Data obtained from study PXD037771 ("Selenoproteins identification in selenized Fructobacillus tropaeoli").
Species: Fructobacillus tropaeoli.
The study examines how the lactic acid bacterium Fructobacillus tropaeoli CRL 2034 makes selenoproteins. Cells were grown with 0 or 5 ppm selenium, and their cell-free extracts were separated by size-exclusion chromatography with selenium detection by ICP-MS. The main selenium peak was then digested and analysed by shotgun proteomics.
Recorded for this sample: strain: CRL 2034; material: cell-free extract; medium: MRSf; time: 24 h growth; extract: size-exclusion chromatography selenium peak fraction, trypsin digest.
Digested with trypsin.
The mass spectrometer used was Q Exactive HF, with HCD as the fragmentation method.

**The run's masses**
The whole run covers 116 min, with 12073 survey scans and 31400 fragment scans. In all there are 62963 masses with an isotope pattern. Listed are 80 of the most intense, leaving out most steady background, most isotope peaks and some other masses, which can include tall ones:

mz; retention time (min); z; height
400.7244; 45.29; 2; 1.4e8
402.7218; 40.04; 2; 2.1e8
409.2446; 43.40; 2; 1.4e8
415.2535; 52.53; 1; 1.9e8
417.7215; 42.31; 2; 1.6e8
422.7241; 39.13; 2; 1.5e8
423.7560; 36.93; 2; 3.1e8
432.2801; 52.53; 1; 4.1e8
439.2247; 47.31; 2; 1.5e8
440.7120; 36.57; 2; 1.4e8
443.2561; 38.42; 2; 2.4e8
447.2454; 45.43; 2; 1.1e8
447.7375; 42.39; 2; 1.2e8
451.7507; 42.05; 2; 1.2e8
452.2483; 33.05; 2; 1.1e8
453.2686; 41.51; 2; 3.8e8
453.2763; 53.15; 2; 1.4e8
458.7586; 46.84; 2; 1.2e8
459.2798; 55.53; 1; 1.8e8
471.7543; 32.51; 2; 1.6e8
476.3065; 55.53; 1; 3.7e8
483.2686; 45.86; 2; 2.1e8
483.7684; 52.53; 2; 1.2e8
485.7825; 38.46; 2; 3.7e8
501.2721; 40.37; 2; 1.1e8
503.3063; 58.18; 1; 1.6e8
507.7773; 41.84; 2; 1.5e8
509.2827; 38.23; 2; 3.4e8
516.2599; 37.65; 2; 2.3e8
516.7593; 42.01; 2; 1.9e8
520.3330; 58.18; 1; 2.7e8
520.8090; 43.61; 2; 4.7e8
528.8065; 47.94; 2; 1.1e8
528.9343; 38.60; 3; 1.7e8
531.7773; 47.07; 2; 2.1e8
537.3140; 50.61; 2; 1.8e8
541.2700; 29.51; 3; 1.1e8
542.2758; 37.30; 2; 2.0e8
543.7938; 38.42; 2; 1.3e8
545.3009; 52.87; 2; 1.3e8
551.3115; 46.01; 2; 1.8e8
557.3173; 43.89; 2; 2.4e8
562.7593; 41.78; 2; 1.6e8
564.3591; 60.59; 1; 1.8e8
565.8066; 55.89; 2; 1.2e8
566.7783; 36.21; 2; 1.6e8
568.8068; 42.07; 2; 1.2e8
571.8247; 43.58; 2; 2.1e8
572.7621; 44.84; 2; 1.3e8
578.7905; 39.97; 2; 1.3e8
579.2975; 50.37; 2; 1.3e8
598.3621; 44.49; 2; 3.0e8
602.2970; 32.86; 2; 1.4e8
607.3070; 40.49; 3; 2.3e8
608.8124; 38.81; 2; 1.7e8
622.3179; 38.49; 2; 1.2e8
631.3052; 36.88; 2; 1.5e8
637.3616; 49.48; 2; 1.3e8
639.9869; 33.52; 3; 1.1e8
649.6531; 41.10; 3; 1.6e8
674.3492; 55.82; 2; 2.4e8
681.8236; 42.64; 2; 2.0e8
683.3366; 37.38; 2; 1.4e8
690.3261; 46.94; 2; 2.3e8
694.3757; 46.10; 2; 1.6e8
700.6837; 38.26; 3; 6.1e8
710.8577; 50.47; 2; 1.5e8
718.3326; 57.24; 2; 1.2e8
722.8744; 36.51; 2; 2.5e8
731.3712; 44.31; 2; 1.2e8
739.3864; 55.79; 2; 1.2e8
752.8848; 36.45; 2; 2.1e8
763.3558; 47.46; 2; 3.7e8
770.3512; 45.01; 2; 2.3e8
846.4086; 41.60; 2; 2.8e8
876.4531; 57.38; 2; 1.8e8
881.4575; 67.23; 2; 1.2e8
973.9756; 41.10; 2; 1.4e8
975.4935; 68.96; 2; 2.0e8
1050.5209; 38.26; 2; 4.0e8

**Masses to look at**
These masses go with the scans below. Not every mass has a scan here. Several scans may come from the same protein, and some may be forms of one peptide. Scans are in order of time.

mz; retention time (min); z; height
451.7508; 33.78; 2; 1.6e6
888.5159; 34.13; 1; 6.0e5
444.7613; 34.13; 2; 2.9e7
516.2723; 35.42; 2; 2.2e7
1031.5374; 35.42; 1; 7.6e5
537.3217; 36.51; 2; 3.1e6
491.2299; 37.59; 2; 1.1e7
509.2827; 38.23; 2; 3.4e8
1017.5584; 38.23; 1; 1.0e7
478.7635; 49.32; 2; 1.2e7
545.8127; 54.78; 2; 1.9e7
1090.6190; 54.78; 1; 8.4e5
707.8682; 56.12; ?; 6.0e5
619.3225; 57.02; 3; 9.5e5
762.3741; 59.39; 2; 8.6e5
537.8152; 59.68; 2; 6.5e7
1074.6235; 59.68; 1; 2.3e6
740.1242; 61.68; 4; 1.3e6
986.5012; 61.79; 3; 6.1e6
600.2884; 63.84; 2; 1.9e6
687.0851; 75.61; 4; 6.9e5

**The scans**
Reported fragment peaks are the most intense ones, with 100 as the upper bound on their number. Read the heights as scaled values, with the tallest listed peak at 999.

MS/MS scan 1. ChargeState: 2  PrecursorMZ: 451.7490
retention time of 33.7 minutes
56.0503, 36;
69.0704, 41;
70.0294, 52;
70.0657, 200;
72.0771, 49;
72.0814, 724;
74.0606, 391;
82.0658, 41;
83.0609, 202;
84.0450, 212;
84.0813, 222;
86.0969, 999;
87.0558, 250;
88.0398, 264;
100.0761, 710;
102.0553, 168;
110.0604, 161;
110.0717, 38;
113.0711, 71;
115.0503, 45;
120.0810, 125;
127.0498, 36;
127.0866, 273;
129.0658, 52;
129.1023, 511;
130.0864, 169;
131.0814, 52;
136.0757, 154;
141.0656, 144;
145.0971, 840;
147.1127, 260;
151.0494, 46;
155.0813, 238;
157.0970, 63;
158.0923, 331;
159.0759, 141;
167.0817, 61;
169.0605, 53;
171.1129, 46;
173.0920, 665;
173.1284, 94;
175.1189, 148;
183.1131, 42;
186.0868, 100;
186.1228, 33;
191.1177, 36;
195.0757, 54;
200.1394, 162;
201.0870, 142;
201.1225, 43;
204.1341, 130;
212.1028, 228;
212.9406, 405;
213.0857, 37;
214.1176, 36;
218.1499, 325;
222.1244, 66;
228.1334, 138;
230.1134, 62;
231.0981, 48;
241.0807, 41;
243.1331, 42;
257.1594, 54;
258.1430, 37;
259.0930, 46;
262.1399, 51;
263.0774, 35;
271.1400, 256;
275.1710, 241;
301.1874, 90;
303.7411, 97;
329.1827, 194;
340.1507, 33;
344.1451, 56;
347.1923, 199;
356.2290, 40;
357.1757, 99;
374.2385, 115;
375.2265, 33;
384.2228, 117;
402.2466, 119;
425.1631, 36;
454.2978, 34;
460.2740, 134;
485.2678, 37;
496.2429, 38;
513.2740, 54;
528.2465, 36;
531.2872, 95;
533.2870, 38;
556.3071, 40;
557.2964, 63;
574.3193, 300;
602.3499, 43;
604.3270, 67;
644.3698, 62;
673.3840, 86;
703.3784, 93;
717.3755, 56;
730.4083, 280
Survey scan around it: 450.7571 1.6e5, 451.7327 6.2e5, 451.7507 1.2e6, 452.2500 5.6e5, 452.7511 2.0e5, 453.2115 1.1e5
Best candidate: ATGVNIEAK - 99%
Protein: UDP-glucose 4-epimerase (FTRO_0070890, A0A3F3H110)
Assigned peaks: 72.0814 [imm. V], 74.0606 [imm. T], 84.0450 [imm. E-H2O], 84.0813 [imm. K-NH3], 86.0969 [imm. L/I], 87.0558 [imm. N], 102.0553 [imm. E], 129.1023 [y1-H2O], 130.0864 [y1-NH3], 145.0971 [a2], 147.1127 [y1], 155.0813 [b2-H2O], 173.0920 [b2], 200.1394 [y2-H2O], 201.1225 [y2-NH3], 212.1028 [b3-H2O], 218.1499 [y2], 230.1134 [b3], 258.1430 [TGV internal], 271.1400 [GVN internal], 301.1874 [a4], 329.1827 [b4], 347.1923 [y3], 357.1757 [NIE internal], 384.2228 [GVNI internal], 460.2740 [y4], 556.3071 [b6], 557.2964 [y5-NH3], 574.3193 [y5], 673.3840 [y6], 730.4083 [y7]

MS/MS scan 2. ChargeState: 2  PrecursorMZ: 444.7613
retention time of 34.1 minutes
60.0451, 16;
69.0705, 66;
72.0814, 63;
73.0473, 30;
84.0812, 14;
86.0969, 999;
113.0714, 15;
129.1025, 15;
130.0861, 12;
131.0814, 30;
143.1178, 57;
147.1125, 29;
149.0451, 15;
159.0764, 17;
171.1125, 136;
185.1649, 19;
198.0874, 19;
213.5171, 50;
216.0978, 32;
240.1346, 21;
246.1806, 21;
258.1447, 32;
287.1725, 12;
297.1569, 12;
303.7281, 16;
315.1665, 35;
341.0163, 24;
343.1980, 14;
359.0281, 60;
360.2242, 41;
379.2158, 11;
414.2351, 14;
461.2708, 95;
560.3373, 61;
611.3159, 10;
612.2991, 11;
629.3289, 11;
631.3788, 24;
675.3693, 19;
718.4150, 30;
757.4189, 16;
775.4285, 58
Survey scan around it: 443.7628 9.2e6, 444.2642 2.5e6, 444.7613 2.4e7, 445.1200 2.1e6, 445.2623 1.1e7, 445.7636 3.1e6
Best candidate: IGSAVTNVK - 99%
Protein: Threonine dehydrogenase or Mannitol dehydrogenase (Mdh) (FTRO_0013510, A0A3F3GZ18)
Assigned peaks: 60.0451 [imm. S], 72.0814 [imm. V], 84.0812 [imm. K-NH3], 86.0969 [imm. L/I], 129.1025 [y1-H2O], 130.0861 [y1-NH3], 131.0814 [SA-CO internal], 143.1178 [a2], 147.1125 [y1], 159.0764 [SA internal], 171.1125 [b2], 198.0874 [TN-H2O internal], 216.0978 [TN internal], 240.1346 [b3-H2O], 246.1806 [y2], 258.1447 [b3], 297.1569 [VTN-H2O internal], 315.1665 [VTN internal], 343.1980 [y3-NH3], 360.2242 [y3], 379.2158 [y8-H2O++], 414.2351 [VTNV internal], 461.2708 [y4], 560.3373 [y5], 631.3788 [y6], 718.4150 [y7], 757.4189 [y8-H2O], 775.4285 [y8]

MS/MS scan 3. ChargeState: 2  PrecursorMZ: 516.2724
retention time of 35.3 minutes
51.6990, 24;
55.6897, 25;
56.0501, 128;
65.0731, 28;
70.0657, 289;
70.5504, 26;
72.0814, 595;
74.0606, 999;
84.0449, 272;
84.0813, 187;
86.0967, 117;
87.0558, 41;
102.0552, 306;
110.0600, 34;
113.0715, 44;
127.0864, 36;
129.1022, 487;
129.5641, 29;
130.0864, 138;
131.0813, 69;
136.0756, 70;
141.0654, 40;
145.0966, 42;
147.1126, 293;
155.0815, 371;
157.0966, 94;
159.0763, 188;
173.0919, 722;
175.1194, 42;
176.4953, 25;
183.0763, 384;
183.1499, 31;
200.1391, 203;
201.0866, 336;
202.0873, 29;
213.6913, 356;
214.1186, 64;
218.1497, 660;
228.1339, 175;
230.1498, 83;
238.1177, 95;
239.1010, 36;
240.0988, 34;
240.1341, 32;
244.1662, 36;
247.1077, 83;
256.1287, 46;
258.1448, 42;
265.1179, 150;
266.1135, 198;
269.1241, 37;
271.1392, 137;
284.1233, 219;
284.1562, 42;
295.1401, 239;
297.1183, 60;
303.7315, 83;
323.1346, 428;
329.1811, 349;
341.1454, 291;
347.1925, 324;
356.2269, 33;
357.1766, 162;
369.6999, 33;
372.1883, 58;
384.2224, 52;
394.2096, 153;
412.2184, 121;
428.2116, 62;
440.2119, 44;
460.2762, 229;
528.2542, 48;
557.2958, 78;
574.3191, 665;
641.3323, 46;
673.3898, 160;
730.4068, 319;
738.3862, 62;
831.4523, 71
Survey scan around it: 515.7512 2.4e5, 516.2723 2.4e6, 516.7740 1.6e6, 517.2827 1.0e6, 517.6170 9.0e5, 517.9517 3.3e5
Relative to scan 1, the neutral mass is about 129.05 Da heavier. Recurring here: scan 1's y1, y2, y3, y4, y5, y6 and y7.
Best candidate: EATGVNIEAK - 99%
Protein: UDP-glucose 4-epimerase (FTRO_0070890, A0A3F3H110)
Assigned peaks: 72.0814 [imm. V], 74.0606 [imm. T], 84.0449 [imm. E-H2O], 84.0813 [imm. K-NH3], 86.0967 [imm. L/I], 87.0558 [imm. N], 102.0552 [a1], 129.1022 [y1-H2O], 130.0864 [y1-NH3], 131.0813 [TG-CO internal], 141.0654 [TG-H2O internal], 147.1126 [y1], 157.0966 [GV internal], 159.0763 [TG internal], 173.0919 [a2], 183.0763 [b2-H2O], 200.1391 [y2-H2O], 201.0866 [b2], 214.1186 [VN internal], 218.1497 [y2], 228.1339 [NI internal], 240.1341 [TGV-H2O internal], 258.1448 [TGV internal], 271.1392 [GVN internal], 284.1233 [b3-H2O], 329.1811 [y3-H2O], 341.1454 [b4-H2O], 347.1925 [y3], 357.1766 [NIE internal], 372.1883 [TGVN internal], 384.2224 [GVNI internal], 428.2116 [NIEA internal], 440.2119 [b5-H2O], 460.2762 [y4], 557.2958 [y5-NH3], 574.3191 [y5], 673.3898 [y6], 730.4068 [y7], 831.4523 [y8]

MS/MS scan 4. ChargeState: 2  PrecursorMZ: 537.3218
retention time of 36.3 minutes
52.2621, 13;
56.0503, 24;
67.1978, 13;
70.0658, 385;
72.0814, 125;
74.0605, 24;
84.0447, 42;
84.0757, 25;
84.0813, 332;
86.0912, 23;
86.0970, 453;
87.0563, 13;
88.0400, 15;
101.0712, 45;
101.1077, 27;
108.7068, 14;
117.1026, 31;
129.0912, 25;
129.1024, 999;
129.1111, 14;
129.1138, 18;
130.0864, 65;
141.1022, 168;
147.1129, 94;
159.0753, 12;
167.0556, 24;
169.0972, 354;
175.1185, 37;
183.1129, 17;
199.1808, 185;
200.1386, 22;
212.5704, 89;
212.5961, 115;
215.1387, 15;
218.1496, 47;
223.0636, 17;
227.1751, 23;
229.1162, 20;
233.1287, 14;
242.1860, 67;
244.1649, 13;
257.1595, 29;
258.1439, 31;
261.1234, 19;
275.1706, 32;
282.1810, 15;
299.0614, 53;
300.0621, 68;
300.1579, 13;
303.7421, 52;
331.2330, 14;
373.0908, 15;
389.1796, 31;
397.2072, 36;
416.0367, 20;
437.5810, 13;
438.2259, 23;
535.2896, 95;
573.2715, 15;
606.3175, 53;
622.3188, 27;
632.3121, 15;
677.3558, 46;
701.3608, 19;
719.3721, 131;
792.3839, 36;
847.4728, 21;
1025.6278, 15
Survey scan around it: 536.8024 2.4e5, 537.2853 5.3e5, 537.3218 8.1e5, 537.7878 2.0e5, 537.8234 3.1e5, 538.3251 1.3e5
Best candidate: LLKPSPYQK - 99%
Protein: Threonine dehydrogenase or Mannitol dehydrogenase (Mdh) (FTRO_0013510, A0A3F3GZ18)
Assigned peaks: 70.0658 [imm. P], 84.0447 [imm. Q-NH3], 84.0813 [imm. K-NH3], 86.0970 [imm. L/I], 101.0712 [imm. Q], 101.1077 [imm. K], 129.1024 [y1-H2O], 130.0864 [y1-NH3], 147.1129 [y1], 199.1808 [a2], 218.1496 [b4-NH3++], 227.1751 [b2], 257.1595 [y2-H2O], 258.1439 [y2-NH3], 275.1706 [y2], 389.1796 [PYQ internal], 535.2896 [y4], 622.3188 [y5], 701.3608 [y6-H2O], 719.3721 [y6], 847.4728 [y7]

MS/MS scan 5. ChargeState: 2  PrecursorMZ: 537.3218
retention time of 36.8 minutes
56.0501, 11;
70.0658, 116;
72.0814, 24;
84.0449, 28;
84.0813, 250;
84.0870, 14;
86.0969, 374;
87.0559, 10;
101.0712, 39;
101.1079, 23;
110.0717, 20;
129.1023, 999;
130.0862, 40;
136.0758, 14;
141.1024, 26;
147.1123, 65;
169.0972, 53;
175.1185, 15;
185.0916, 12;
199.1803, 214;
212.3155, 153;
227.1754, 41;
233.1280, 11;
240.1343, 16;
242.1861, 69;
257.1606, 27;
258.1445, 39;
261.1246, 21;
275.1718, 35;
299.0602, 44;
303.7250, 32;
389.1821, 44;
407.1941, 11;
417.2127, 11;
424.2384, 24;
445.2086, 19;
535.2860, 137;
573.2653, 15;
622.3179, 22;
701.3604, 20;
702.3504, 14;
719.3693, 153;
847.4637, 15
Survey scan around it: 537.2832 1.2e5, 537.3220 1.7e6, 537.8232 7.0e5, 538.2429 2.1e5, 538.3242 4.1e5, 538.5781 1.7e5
Same precursor as scan 4 and at about the same time. The peaks in common include scan 4's b2, y1, y2, y4, y5, y6 and y7.
Best candidate: LLKPSPYQK - 99%
Protein: Threonine dehydrogenase or Mannitol dehydrogenase (Mdh) (FTRO_0013510, A0A3F3GZ18)
Assigned peaks: 70.0658 [imm. P], 84.0449 [imm. Q-NH3], 84.0813 [imm. K-NH3], 86.0969 [imm. L/I], 101.0712 [imm. Q], 101.1079 [imm. K], 129.1023 [y1-H2O], 130.0862 [y1-NH3], 136.0758 [imm. Y], 147.1123 [y1], 199.1803 [a2], 227.1754 [b2], 257.1606 [y2-H2O], 258.1445 [y2-NH3], 275.1718 [y2], 389.1821 [PYQ internal], 424.2384 [y7++], 445.2086 [PSPY internal], 535.2860 [y4], 573.2653 [PSPYQ internal], 622.3179 [y5], 701.3604 [y6-H2O], 702.3504 [y6-NH3], 719.3693 [y6], 847.4637 [y7]

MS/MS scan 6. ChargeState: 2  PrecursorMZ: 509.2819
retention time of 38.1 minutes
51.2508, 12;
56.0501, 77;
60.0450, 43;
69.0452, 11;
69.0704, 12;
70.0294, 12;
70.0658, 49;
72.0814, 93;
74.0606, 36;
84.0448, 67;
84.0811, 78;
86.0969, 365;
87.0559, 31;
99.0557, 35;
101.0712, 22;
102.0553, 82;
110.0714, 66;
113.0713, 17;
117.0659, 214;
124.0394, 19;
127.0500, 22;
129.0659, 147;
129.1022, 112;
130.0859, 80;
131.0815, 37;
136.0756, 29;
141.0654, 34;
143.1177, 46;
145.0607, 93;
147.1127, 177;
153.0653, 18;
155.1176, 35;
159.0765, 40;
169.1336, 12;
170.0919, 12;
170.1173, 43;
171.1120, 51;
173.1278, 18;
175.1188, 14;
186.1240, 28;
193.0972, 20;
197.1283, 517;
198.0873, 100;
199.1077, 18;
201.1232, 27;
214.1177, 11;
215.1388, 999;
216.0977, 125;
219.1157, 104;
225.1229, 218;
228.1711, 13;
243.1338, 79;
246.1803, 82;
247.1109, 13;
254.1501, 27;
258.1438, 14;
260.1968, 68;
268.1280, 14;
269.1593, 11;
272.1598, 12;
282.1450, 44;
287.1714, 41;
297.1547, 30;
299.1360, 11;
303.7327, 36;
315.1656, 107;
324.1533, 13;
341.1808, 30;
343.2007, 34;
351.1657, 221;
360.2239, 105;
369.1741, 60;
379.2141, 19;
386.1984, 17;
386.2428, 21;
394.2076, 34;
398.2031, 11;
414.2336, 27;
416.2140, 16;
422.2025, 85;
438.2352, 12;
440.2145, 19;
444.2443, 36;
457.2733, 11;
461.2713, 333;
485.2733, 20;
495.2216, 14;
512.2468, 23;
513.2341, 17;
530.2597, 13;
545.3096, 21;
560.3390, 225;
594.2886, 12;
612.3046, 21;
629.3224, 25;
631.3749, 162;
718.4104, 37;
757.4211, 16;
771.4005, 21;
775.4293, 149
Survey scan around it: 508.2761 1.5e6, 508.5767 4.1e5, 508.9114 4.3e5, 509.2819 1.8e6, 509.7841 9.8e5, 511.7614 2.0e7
Relative to scan 2, this peptide measures about 129.04 Da heavier. Shared peaks include that scan's y1, y2, y3, y4, y5, y6, y7 and y8.
Best candidate: EIGSAVTNVK - 99%
Protein: Threonine dehydrogenase or Mannitol dehydrogenase (Mdh) (FTRO_0013510, A0A3F3GZ18)
Assigned peaks: 60.0450 [imm. S], 72.0814 [imm. V], 74.0606 [imm. T], 84.0448 [imm. E-H2O], 84.0811 [imm. K-NH3], 86.0969 [imm. L/I], 87.0559 [imm. N], 102.0553 [a1], 117.0659 [GS-CO internal], 127.0500 [GS-H2O internal], 129.1022 [y1-H2O], 130.0859 [y1-NH3], 131.0815 [SA-CO internal], 141.0654 [SA-H2O internal], 143.1177 [IG-CO internal], 145.0607 [GS internal], 147.1127 [y1], 159.0765 [SA internal], 171.1120 [IG internal], 173.1278 [VT-CO internal], 186.1240 [NV-CO internal], 198.0873 [TN-H2O internal], 201.1232 [VT internal], 214.1177 [NV internal], 215.1388 [a2], 216.0977 [TN internal], 225.1229 [b2-H2O], 228.1711 [y2-H2O], 243.1338 [b2], 246.1803 [y2], 258.1438 [IGS internal], 272.1598 [a3], 282.1450 [b3-H2O], 297.1547 [VTN-H2O internal], 315.1656 [VTN internal], 343.2007 [y3-NH3], 360.2239 [y3], 369.1741 [b4-H2O], 379.2141 [y8-H2O++], 414.2336 [VTNV internal], 440.2145 [b5-H2O], 444.2443 [y4-NH3], 461.2713 [y4], 560.3390 [y5], 631.3749 [y6], 718.4104 [y7], 757.4211 [y8-H2O], 775.4293 [y8]

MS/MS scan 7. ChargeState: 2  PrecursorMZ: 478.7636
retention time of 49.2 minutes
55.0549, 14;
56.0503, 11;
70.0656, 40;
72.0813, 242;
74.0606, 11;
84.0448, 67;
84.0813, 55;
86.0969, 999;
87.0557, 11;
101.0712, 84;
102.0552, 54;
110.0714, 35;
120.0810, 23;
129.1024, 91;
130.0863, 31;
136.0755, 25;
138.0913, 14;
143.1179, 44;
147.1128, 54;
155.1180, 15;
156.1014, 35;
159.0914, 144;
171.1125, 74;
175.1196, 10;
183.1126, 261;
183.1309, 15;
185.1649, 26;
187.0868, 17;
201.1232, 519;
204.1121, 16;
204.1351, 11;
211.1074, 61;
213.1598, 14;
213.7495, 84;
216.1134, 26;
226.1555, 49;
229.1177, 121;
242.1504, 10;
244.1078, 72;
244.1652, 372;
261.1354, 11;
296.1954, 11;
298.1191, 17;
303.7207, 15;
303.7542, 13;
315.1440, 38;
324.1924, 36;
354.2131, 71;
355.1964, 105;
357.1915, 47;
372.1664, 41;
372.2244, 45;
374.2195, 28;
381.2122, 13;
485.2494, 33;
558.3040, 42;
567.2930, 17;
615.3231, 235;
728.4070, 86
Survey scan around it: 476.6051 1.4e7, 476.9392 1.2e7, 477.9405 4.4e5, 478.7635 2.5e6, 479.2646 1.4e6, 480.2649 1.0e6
Best candidate: EVLGWQPK - 99%
Protein: UDP-glucose 4-epimerase (FTRO_0070890, A0A3F3H110)
Assigned peaks: 70.0656 [imm. P], 72.0813 [imm. V], 84.0448 [imm. E-H2O], 84.0813 [imm. K-NH3], 86.0969 [imm. L/I], 101.0712 [imm. Q], 102.0552 [a1], 129.1024 [y1-H2O], 130.0863 [y1-NH3], 143.1179 [LG-CO internal], 147.1128 [y1], 159.0914 [imm. W], 171.1125 [LG internal], 185.1649 [VL-CO internal], 201.1232 [a2], 211.1074 [b2-H2O], 213.1598 [VL internal], 216.1134 [GW-CO internal], 226.1555 [y2-H2O], 229.1177 [b2], 244.1078 [GW internal], 244.1652 [y2], 315.1440 [WQ internal], 324.1924 [b3-H2O], 354.2131 [y3-H2O], 355.1964 [y3-NH3], 357.1915 [LGW internal], 372.1664 [GWQ internal], 372.2244 [y3], 381.2122 [b4-H2O], 485.2494 [LGWQ internal], 558.3040 [y4], 567.2930 [b5-H2O], 615.3231 [y5], 728.4070 [y6]

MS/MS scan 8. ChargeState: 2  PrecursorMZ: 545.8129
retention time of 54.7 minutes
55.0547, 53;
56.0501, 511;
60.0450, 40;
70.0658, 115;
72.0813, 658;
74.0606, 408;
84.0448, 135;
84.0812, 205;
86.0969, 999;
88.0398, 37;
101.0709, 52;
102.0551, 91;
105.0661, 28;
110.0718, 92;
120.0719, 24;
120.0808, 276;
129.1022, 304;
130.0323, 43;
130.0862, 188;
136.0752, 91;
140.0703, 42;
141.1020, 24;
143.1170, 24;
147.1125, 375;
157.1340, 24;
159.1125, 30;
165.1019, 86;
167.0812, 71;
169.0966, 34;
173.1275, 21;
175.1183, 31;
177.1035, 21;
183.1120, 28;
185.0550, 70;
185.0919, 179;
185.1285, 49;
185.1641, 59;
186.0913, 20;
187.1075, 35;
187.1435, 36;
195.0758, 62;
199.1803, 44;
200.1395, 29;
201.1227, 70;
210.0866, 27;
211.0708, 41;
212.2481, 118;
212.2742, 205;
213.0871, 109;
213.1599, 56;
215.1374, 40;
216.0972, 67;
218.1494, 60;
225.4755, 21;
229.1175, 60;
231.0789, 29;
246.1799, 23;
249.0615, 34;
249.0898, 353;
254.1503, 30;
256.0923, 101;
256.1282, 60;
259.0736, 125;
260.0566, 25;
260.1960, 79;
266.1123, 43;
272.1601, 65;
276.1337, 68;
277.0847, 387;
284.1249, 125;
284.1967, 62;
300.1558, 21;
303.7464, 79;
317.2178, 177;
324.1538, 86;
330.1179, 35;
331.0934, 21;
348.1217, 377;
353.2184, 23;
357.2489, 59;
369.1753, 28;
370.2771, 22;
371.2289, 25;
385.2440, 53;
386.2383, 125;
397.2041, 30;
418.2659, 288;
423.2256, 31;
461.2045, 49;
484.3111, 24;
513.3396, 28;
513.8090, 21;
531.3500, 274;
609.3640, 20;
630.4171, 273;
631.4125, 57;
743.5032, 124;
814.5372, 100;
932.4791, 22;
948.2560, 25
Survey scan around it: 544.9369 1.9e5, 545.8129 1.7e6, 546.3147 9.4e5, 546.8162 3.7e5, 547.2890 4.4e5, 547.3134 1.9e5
Best candidate: M(ox)EALVLTGLK - 99%
Protein: Threonine dehydrogenase or Mannitol dehydrogenase (Mdh) (FTRO_0013510, A0A3F3GZ18)
Assigned peaks: 72.0813 [imm. V], 74.0606 [imm. T], 84.0448 [imm. E-H2O], 84.0812 [imm. K-NH3], 86.0969 [imm. L/I], 102.0551 [imm. E], 129.1022 [y1-H2O], 130.0862 [y1-NH3], 147.1125 [y1], 157.1340 [AL-CO internal], 185.1285 [AL internal], 185.1641 [LV-CO internal], 187.1435 [LT-CO internal], 213.0871 [b2-CH4SO], 213.1599 [LV internal], 215.1374 [LT internal], 249.0898 [a2], 254.1503 [LTG-H2O internal], 259.0736 [b2-H2O], 260.1960 [y2], 272.1601 [LTG internal], 277.0847 [b2], 284.1249 [b3-CH4SO], 284.1967 [ALV internal], 317.2178 [y3], 348.1217 [b3], 371.2289 [VLTG internal], 385.2440 [LTGL internal], 397.2041 [b4-CH4SO], 418.2659 [y4], 461.2045 [b4], 513.3396 [y5-H2O], 513.8090 [precursor-CH4SO++], 531.3500 [y5], 609.3640 [b6-CH4SO], 630.4171 [y6], 743.5032 [y7], 814.5372 [y8]

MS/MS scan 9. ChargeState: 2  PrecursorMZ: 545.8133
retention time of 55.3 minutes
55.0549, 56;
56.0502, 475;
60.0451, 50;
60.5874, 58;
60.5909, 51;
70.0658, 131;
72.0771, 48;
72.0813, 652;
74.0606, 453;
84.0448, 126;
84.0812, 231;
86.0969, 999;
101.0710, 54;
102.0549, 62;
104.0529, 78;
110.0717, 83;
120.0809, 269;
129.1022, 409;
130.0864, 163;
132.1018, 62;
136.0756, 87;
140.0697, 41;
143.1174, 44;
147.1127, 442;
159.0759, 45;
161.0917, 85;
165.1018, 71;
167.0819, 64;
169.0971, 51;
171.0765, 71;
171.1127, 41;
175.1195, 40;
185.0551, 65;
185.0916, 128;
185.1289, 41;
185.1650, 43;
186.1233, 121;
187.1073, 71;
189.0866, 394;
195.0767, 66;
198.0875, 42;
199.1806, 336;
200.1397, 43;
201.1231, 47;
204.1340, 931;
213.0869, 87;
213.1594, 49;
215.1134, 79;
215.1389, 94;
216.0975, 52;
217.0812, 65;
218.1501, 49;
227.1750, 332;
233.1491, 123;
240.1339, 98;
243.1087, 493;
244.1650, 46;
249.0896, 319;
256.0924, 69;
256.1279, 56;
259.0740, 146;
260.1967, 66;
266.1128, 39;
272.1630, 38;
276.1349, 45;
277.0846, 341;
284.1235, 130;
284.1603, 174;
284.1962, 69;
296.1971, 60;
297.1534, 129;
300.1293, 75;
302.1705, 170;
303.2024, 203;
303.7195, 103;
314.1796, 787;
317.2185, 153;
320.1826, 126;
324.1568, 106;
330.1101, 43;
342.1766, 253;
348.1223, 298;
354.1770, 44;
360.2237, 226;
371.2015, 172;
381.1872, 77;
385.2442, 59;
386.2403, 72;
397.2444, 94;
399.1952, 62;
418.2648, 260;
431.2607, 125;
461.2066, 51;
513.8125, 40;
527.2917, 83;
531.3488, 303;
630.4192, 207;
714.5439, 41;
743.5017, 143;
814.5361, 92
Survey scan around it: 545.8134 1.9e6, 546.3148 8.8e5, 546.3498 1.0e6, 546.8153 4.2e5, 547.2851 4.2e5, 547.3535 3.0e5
The same precursor as scan 8. Recurring here: scan 8's y1, y2, y3, y4, y5, y6, y7 and y8.
Best candidate: M(ox)EALVLTGLK - 99%
Protein: Threonine dehydrogenase or Mannitol dehydrogenase (Mdh) (FTRO_0013510, A0A3F3GZ18)
Assigned peaks: 72.0813 [imm. V], 74.0606 [imm. T], 84.0448 [imm. E-H2O], 84.0812 [imm. K-NH3], 86.0969 [imm. L/I], 102.0549 [imm. E], 104.0529 [imm. M], 129.1022 [y1-H2O], 130.0864 [y1-NH3], 147.1127 [y1], 213.0869 [b2-CH4SO], 249.0896 [a2], 259.0740 [b2-H2O], 260.1967 [y2], 277.0846 [b2], 284.1235 [b3-CH4SO], 284.1962 [ALV internal], 317.2185 [y3], 330.1101 [b3-H2O], 348.1223 [b3], 385.2442 [LTGL internal], 418.2648 [y4], 461.2066 [b4], 513.8125 [precursor-CH4SO++], 531.3488 [y5], 630.4192 [y6], 743.5017 [y7], 814.5361 [y8]

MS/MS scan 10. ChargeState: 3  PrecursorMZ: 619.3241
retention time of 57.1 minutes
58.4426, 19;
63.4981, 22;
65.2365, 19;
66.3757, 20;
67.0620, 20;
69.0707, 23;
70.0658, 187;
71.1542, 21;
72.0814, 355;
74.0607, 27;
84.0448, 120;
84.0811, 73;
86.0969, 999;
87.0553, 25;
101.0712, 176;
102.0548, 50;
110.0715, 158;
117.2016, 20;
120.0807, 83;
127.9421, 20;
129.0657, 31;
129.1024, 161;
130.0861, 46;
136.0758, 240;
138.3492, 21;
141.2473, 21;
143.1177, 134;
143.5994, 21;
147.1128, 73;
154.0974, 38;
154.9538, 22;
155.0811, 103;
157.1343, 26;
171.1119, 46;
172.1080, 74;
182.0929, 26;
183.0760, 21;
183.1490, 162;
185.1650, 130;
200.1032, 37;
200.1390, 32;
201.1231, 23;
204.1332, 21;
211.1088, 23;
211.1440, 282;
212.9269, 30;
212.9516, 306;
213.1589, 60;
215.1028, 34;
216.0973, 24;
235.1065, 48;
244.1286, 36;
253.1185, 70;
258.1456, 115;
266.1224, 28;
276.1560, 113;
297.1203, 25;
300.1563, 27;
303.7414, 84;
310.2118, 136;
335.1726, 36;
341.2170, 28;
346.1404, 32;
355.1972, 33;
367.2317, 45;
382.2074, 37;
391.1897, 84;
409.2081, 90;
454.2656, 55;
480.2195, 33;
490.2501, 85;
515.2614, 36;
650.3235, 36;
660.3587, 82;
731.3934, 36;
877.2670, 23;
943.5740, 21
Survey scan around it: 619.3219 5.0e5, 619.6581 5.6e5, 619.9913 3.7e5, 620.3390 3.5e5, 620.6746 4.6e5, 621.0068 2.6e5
Best candidate: QAYGIHQVDLAGIVDEK - 90%
Protein: Threonine dehydrogenase or Mannitol dehydrogenase (Mdh) (FTRO_0013510, A0A3F3GZ18)
Assigned peaks: 72.0814 [imm. V], 74.0607 [y1++], 84.0448 [imm. E-H2O], 84.0811 [imm. K-NH3], 86.0969 [imm. L/I], 101.0712 [a1], 102.0548 [imm. E], 110.0715 [imm. H], 129.0657 [AG internal], 129.1024 [y1-H2O], 130.0861 [y1-NH3], 136.0758 [imm. Y], 143.1177 [GI-CO internal], 147.1128 [y1], 171.1119 [GI internal], 172.1080 [a2], 182.0929 [b2-H2O], 183.0760 [b2-NH3], 185.1650 [IV-CO internal], 200.1032 [b2], 213.1589 [IV internal], 215.1028 [VD internal], 235.1065 [AY internal], 258.1456 [y2-H2O], 276.1560 [y2], 300.1563 [DLA internal], 335.1726 [a3], 341.2170 [AGIV internal], 346.1404 [b3-NH3], 480.2195 [HQVD internal], 490.2501 [y4], 515.2614 [b5-H2O], 660.3587 [y6], 731.3934 [y7]

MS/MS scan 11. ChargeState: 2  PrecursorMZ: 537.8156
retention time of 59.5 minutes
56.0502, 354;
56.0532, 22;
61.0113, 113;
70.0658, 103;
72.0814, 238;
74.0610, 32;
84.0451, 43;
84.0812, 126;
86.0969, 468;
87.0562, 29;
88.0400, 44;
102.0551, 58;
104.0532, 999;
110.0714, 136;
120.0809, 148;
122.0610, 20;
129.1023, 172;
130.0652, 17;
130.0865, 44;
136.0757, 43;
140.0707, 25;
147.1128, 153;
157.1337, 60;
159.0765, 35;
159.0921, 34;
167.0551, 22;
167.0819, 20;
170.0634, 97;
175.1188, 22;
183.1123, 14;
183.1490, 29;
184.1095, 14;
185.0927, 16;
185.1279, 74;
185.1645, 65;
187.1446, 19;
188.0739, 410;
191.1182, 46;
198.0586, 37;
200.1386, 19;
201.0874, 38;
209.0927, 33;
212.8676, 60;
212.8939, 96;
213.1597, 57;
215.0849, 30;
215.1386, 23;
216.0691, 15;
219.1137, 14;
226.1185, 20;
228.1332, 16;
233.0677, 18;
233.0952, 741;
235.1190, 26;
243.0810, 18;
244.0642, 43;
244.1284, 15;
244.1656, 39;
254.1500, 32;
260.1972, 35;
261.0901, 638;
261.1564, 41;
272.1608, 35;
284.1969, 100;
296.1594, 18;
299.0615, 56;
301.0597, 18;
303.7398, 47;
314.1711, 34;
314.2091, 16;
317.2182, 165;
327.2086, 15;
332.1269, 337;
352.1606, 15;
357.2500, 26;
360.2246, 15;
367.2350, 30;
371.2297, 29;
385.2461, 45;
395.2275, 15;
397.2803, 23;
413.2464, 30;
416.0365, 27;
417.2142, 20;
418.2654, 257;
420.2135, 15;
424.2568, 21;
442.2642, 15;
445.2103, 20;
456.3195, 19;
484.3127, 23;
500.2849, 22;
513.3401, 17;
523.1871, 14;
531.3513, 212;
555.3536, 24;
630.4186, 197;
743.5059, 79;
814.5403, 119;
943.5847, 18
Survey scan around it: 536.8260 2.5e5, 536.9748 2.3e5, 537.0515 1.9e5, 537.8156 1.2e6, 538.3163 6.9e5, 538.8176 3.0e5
Relative to scan 8, the neutral mass is about 15.99 Da lighter. Recurring here: scan 8's y1, y2, y3, y4, y5, y6, y7 and y8. Shifted by that mass: scan 8's b2 to 261.0901, b3 to 332.1269, b4 to 445.2103.
Best candidate: MEALVLTGLK - 99%
Protein: Threonine dehydrogenase or Mannitol dehydrogenase (Mdh) (FTRO_0013510, A0A3F3GZ18)
Assigned peaks: 72.0814 [imm. V], 74.0610 [imm. T], 84.0451 [imm. E-H2O], 84.0812 [imm. K-NH3], 86.0969 [imm. L/I], 102.0551 [imm. E], 104.0532 [imm. M], 129.1023 [y1-H2O], 130.0865 [y1-NH3], 147.1128 [y1], 157.1337 [AL-CO internal], 159.0765 [TG internal], 185.1279 [AL internal], 185.1645 [LV-CO internal], 187.1446 [LT-CO internal], 201.0874 [EA internal], 213.1597 [LV internal], 215.1386 [LT internal], 233.0952 [a2], 243.0810 [b2-H2O], 254.1500 [LTG-H2O internal], 260.1972 [y2], 261.0901 [b2], 272.1608 [LTG internal], 284.1969 [ALV internal], 296.1594 [EAL-H2O internal], 314.1711 [EAL internal], 314.2091 [VLT internal], 317.2182 [y3], 332.1269 [b3], 371.2297 [VLTG internal], 385.2461 [LTGL internal], 397.2803 [ALVL internal], 417.2142 [a4], 418.2654 [y4], 445.2103 [b4], 513.3401 [y5-H2O], 531.3513 [y5], 630.4186 [y6], 743.5059 [y7], 814.5403 [y8], 943.5847 [y9]

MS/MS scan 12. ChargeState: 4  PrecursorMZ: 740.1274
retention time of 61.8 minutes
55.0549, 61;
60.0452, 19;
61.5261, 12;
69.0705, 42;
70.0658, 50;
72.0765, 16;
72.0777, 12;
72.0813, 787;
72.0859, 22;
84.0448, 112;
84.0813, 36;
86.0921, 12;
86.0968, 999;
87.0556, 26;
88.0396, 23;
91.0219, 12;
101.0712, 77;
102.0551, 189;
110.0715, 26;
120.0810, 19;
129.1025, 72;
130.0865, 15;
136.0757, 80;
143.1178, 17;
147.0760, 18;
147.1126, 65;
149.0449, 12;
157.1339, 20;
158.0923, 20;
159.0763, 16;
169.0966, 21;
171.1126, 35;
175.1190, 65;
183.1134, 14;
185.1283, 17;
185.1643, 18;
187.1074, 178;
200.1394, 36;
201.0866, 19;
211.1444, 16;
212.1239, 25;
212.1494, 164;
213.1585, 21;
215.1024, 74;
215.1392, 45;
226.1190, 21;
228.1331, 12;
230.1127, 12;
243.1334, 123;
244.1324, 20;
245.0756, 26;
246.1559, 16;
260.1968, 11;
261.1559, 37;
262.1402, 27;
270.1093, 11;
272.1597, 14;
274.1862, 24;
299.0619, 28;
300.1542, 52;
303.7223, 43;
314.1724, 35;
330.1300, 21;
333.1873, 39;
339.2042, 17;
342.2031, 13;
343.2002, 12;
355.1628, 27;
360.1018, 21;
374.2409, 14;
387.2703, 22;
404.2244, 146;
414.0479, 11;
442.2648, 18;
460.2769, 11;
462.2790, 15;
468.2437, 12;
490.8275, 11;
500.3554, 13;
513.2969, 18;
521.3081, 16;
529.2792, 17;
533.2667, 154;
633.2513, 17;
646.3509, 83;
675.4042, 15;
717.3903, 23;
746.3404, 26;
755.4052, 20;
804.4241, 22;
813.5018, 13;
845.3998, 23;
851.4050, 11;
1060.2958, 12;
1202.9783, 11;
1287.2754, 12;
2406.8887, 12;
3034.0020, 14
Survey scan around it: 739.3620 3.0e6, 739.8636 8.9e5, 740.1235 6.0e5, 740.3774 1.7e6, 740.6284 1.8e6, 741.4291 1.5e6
Best candidate: IPAGEYDVVIEAVGRPETQESAIEASAR - 90%
Protein: Threonine dehydrogenase or Mannitol dehydrogenase (Mdh) (FTRO_0013510, A0A3F3GZ18)
Assigned peaks: 60.0452 [imm. S], 70.0658 [imm. P], 72.0813 [imm. V], 84.0448 [imm. E-H2O], 86.0968 [imm. L/I], 88.0396 [imm. D], 101.0712 [imm. Q], 102.0551 [imm. E], 136.0757 [imm. Y], 143.1178 [AV-CO internal], 157.1339 [AI-CO internal], 158.0923 [y1-NH3], 159.0763 [SA internal], 169.0966 [PA internal], 171.1126 [AV internal], 175.1190 [y1], 185.1283 [AI internal], 185.1643 [VI-CO internal], 187.1074 [DV-CO internal], 201.0866 [EA internal], 211.1444 [b2], 213.1585 [VI internal], 215.1024 [DV internal], 215.1392 [IE-CO internal], 226.1190 [PAG internal], 228.1331 [AVG internal], 230.1127 [TQ internal], 243.1334 [IE internal], 246.1559 [y2], 272.1597 [SAI internal], 300.1542 [EAV internal], 314.1724 [DVV internal], 333.1873 [y3], 339.2042 [b4], 342.2031 [VIE internal], 355.1628 [PAGE internal], 404.2244 [y4], 468.2437 [b5], 533.2667 [y5], 633.2513 [PAGEYD internal], 646.3509 [y6], 717.3903 [y7], 746.3404 [b7], 804.4241 [y8], 845.3998 [b8]

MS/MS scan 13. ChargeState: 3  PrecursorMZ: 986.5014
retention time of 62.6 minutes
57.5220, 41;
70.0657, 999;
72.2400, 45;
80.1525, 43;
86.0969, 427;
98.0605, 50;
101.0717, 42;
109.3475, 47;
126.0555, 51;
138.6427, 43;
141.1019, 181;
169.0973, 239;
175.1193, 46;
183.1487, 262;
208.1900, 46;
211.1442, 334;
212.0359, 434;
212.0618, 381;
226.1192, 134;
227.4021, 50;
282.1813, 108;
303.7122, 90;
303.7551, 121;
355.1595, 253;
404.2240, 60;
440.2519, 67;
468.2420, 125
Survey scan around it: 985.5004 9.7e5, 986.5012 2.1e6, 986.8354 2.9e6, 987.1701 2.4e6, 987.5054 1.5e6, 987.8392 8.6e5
The same neutral mass as scan 12, at another charge. The peaks in common include scan 12's b2, b5, y1 and y4.
Best candidate: IPAGEYDVVIEAVGRPETQESAIEASAR - 60%; alternatively anything else - 40%
Protein: Threonine dehydrogenase or Mannitol dehydrogenase (Mdh) (FTRO_0013510, A0A3F3GZ18), if the peptide is right
Assigned peaks: 70.0657 [imm. P], 86.0969 [imm. L/I], 101.0717 [imm. Q], 141.1019 [PA-CO internal], 169.0973 [PA internal], 175.1193 [y1], 183.1487 [a2], 211.1442 [b2], 226.1192 [PAG internal], 282.1813 [b3], 355.1595 [PAGE internal], 404.2240 [y4], 440.2519 [a5], 468.2420 [b5]

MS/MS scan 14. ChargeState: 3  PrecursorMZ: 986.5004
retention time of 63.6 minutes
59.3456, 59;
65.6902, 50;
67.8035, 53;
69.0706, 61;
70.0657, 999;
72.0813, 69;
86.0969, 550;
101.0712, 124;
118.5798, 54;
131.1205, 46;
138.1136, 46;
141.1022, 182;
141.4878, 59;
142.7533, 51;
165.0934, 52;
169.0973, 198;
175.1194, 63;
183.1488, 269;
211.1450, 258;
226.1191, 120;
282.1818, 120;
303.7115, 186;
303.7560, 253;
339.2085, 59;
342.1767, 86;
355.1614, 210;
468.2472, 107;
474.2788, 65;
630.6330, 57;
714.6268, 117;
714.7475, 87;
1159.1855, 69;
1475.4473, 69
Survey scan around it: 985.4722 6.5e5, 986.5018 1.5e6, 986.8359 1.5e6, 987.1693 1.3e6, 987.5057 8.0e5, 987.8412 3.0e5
Same neutral mass as scan 12, at another charge, but 2 min later. Recurring here: that scan's b2, b5 and y1.
Best candidate: IPAGEYDVVIEAVGRPETQESAIEASAR - 60%; alternatively anything else - 40%
Protein: Threonine dehydrogenase or Mannitol dehydrogenase (Mdh) (FTRO_0013510, A0A3F3GZ18), if the peptide is right
Assigned peaks: 70.0657 [imm. P], 72.0813 [imm. V], 86.0969 [imm. L/I], 101.0712 [imm. Q], 141.1022 [PA-CO internal], 169.0973 [PA internal], 175.1194 [y1], 183.1488 [a2], 211.1450 [b2], 226.1191 [PAG internal], 282.1818 [b3], 355.1614 [PAGE internal], 468.2472 [b5]

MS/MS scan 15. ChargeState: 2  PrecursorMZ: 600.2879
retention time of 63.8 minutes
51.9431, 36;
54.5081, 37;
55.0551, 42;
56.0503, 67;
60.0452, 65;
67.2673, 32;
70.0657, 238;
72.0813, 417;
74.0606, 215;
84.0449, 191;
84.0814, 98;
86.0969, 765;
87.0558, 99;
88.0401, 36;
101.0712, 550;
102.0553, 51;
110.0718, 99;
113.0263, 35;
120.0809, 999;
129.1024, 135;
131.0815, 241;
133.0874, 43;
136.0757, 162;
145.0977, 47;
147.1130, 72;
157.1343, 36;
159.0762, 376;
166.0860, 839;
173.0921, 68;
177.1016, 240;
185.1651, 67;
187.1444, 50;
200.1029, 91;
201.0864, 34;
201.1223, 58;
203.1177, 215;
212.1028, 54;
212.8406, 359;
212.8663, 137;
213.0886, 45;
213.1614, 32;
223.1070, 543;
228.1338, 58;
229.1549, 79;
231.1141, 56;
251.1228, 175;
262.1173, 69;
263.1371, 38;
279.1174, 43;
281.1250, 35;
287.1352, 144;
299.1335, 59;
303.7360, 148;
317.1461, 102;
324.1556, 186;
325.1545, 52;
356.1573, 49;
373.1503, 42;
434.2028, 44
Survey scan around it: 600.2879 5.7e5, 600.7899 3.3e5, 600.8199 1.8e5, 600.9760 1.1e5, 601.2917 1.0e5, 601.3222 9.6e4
Best candidate: SAQFNLGSATGF - 99%
Protein: UDP-glucose 4-epimerase (FTRO_0070890, A0A3F3H110)
Assigned peaks: 60.0452 [a1], 74.0606 [imm. T], 84.0449 [imm. Q-NH3], 86.0969 [imm. L/I], 87.0558 [imm. N], 101.0712 [imm. Q], 120.0809 [imm. F], 131.0815 [a2], 145.0977 [AT-CO internal], 159.0762 [b2], 166.0860 [y1], 173.0921 [AT internal], 200.1029 [AQ internal], 223.1070 [y2], 228.1338 [NL internal], 262.1173 [FN internal], 287.1352 [b3], 317.1461 [GSAT internal], 324.1556 [y3], 434.2028 [b4]

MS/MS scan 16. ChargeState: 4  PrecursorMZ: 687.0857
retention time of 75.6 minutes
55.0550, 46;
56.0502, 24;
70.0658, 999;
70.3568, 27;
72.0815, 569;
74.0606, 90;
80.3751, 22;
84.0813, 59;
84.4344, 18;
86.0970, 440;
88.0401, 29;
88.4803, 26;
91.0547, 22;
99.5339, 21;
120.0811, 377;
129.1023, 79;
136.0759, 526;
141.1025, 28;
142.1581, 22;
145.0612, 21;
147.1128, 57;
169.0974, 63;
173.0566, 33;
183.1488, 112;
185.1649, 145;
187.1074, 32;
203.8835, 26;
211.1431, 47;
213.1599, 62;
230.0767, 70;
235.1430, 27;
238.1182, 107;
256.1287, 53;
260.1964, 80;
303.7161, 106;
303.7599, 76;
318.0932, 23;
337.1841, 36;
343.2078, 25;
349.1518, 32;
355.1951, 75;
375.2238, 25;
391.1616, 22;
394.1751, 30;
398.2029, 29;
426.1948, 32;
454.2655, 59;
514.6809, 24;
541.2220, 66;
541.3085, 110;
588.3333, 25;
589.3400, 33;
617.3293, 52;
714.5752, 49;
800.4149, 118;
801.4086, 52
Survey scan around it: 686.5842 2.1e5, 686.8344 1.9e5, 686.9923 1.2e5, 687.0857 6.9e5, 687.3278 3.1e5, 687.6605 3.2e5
Best candidate: DGGFEEYFTAPASVVYPIPDNVDLK with an M+2 precursor - 50%; alternatively anything else - 50%
Protein: Threonine dehydrogenase or Mannitol dehydrogenase (Mdh) (FTRO_0013510, A0A3F3GZ18), if the peptide is right
Assigned peaks: 70.0658 [imm. P], 72.0815 [imm. V], 74.0606 [y1++], 84.0813 [imm. K-NH3], 86.0970 [imm. L/I], 88.0401 [a1], 120.0811 [imm. F], 129.1023 [y1-H2O], 136.0759 [imm. Y], 141.1025 [AP-CO internal], 145.0612 [a2], 147.1128 [y1], 169.0974 [AP internal], 173.0566 [b2], 183.1488 [PI-CO internal], 187.1074 [SV internal], 211.1431 [PI internal], 230.0767 [b3], 238.1182 [PAS-H2O internal], 256.1287 [PAS internal], 260.1964 [y2], 355.1951 [PASV internal], 375.2238 [y3], 391.1616 [GGFE internal], 426.1948 [PDNV internal], 454.2655 [PASVV internal], 541.2220 [PDNVD internal], 588.3333 [y5], 589.3400 [y5 isotope], 617.3293 [PASVVY internal], 800.4149 [y7]

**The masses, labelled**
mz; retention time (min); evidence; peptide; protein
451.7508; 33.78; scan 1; ATGVNIEAK; UDP-glucose 4-epimerase (A0A3F3H110)
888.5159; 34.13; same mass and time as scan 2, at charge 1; IGSAVTNVK; Threonine dehydrogenase or Mannitol dehydrogenase (Mdh) (A0A3F3GZ18)
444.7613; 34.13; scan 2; IGSAVTNVK; Threonine dehydrogenase or Mannitol dehydrogenase (Mdh) (A0A3F3GZ18)
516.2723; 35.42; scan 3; EATGVNIEAK; UDP-glucose 4-epimerase (A0A3F3H110)
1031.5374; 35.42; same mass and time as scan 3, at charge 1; EATGVNIEAK; UDP-glucose 4-epimerase (A0A3F3H110)
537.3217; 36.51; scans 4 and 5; LLKPSPYQK; Threonine dehydrogenase or Mannitol dehydrogenase (Mdh) (A0A3F3GZ18)
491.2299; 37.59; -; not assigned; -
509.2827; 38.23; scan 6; EIGSAVTNVK; Threonine dehydrogenase or Mannitol dehydrogenase (Mdh) (A0A3F3GZ18)
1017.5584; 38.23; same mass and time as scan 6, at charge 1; EIGSAVTNVK; Threonine dehydrogenase or Mannitol dehydrogenase (Mdh) (A0A3F3GZ18)
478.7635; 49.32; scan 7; EVLGWQPK; UDP-glucose 4-epimerase (A0A3F3H110)
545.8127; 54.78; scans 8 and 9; M(ox)EALVLTGLK; Threonine dehydrogenase or Mannitol dehydrogenase (Mdh) (A0A3F3GZ18)
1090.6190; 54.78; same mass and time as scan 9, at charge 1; M(ox)EALVLTGLK; Threonine dehydrogenase or Mannitol dehydrogenase (Mdh) (A0A3F3GZ18)
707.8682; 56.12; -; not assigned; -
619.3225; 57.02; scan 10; QAYGIHQVDLAGIVDEK; Threonine dehydrogenase or Mannitol dehydrogenase (Mdh) (A0A3F3GZ18)
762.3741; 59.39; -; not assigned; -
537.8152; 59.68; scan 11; MEALVLTGLK; Threonine dehydrogenase or Mannitol dehydrogenase (Mdh) (A0A3F3GZ18)
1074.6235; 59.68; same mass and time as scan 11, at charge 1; MEALVLTGLK; Threonine dehydrogenase or Mannitol dehydrogenase (Mdh) (A0A3F3GZ18)
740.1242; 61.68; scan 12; IPAGEYDVVIEAVGRPETQESAIEASAR; Threonine dehydrogenase or Mannitol dehydrogenase (Mdh) (A0A3F3GZ18)
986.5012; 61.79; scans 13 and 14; IPAGEYDVVIEAVGRPETQESAIEASAR (uncertain); Threonine dehydrogenase or Mannitol dehydrogenase (Mdh) (A0A3F3GZ18), if the peptide is right
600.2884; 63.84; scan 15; SAQFNLGSATGF; UDP-glucose 4-epimerase (A0A3F3H110)
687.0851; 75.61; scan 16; DGGFEEYFTAPASVVYPIPDNVDLK with an M+2 precursor (only a guess); Threonine dehydrogenase or Mannitol dehydrogenase (Mdh) (A0A3F3GZ18), if the peptide is right

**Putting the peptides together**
- Scans 1, 3, 7 and 15: 4 peptides of UDP-glucose 4-epimerase (FTRO_0070890, A0A3F3H110). These scans cover residues 246-257, 268-277 and 298-305 of its 331 residues.
- Scans 2, 4, 5, 6, 8, 9, 10, 11 and 12: 6 peptides of Threonine dehydrogenase or Mannitol dehydrogenase (Mdh) (FTRO_0013510, A0A3F3GZ18). These scans cover residues 1-10, 69-78, 157-165, 183-199 and 221-248 of its 338 residues. Scans 13, 14 and 16 may belong here too.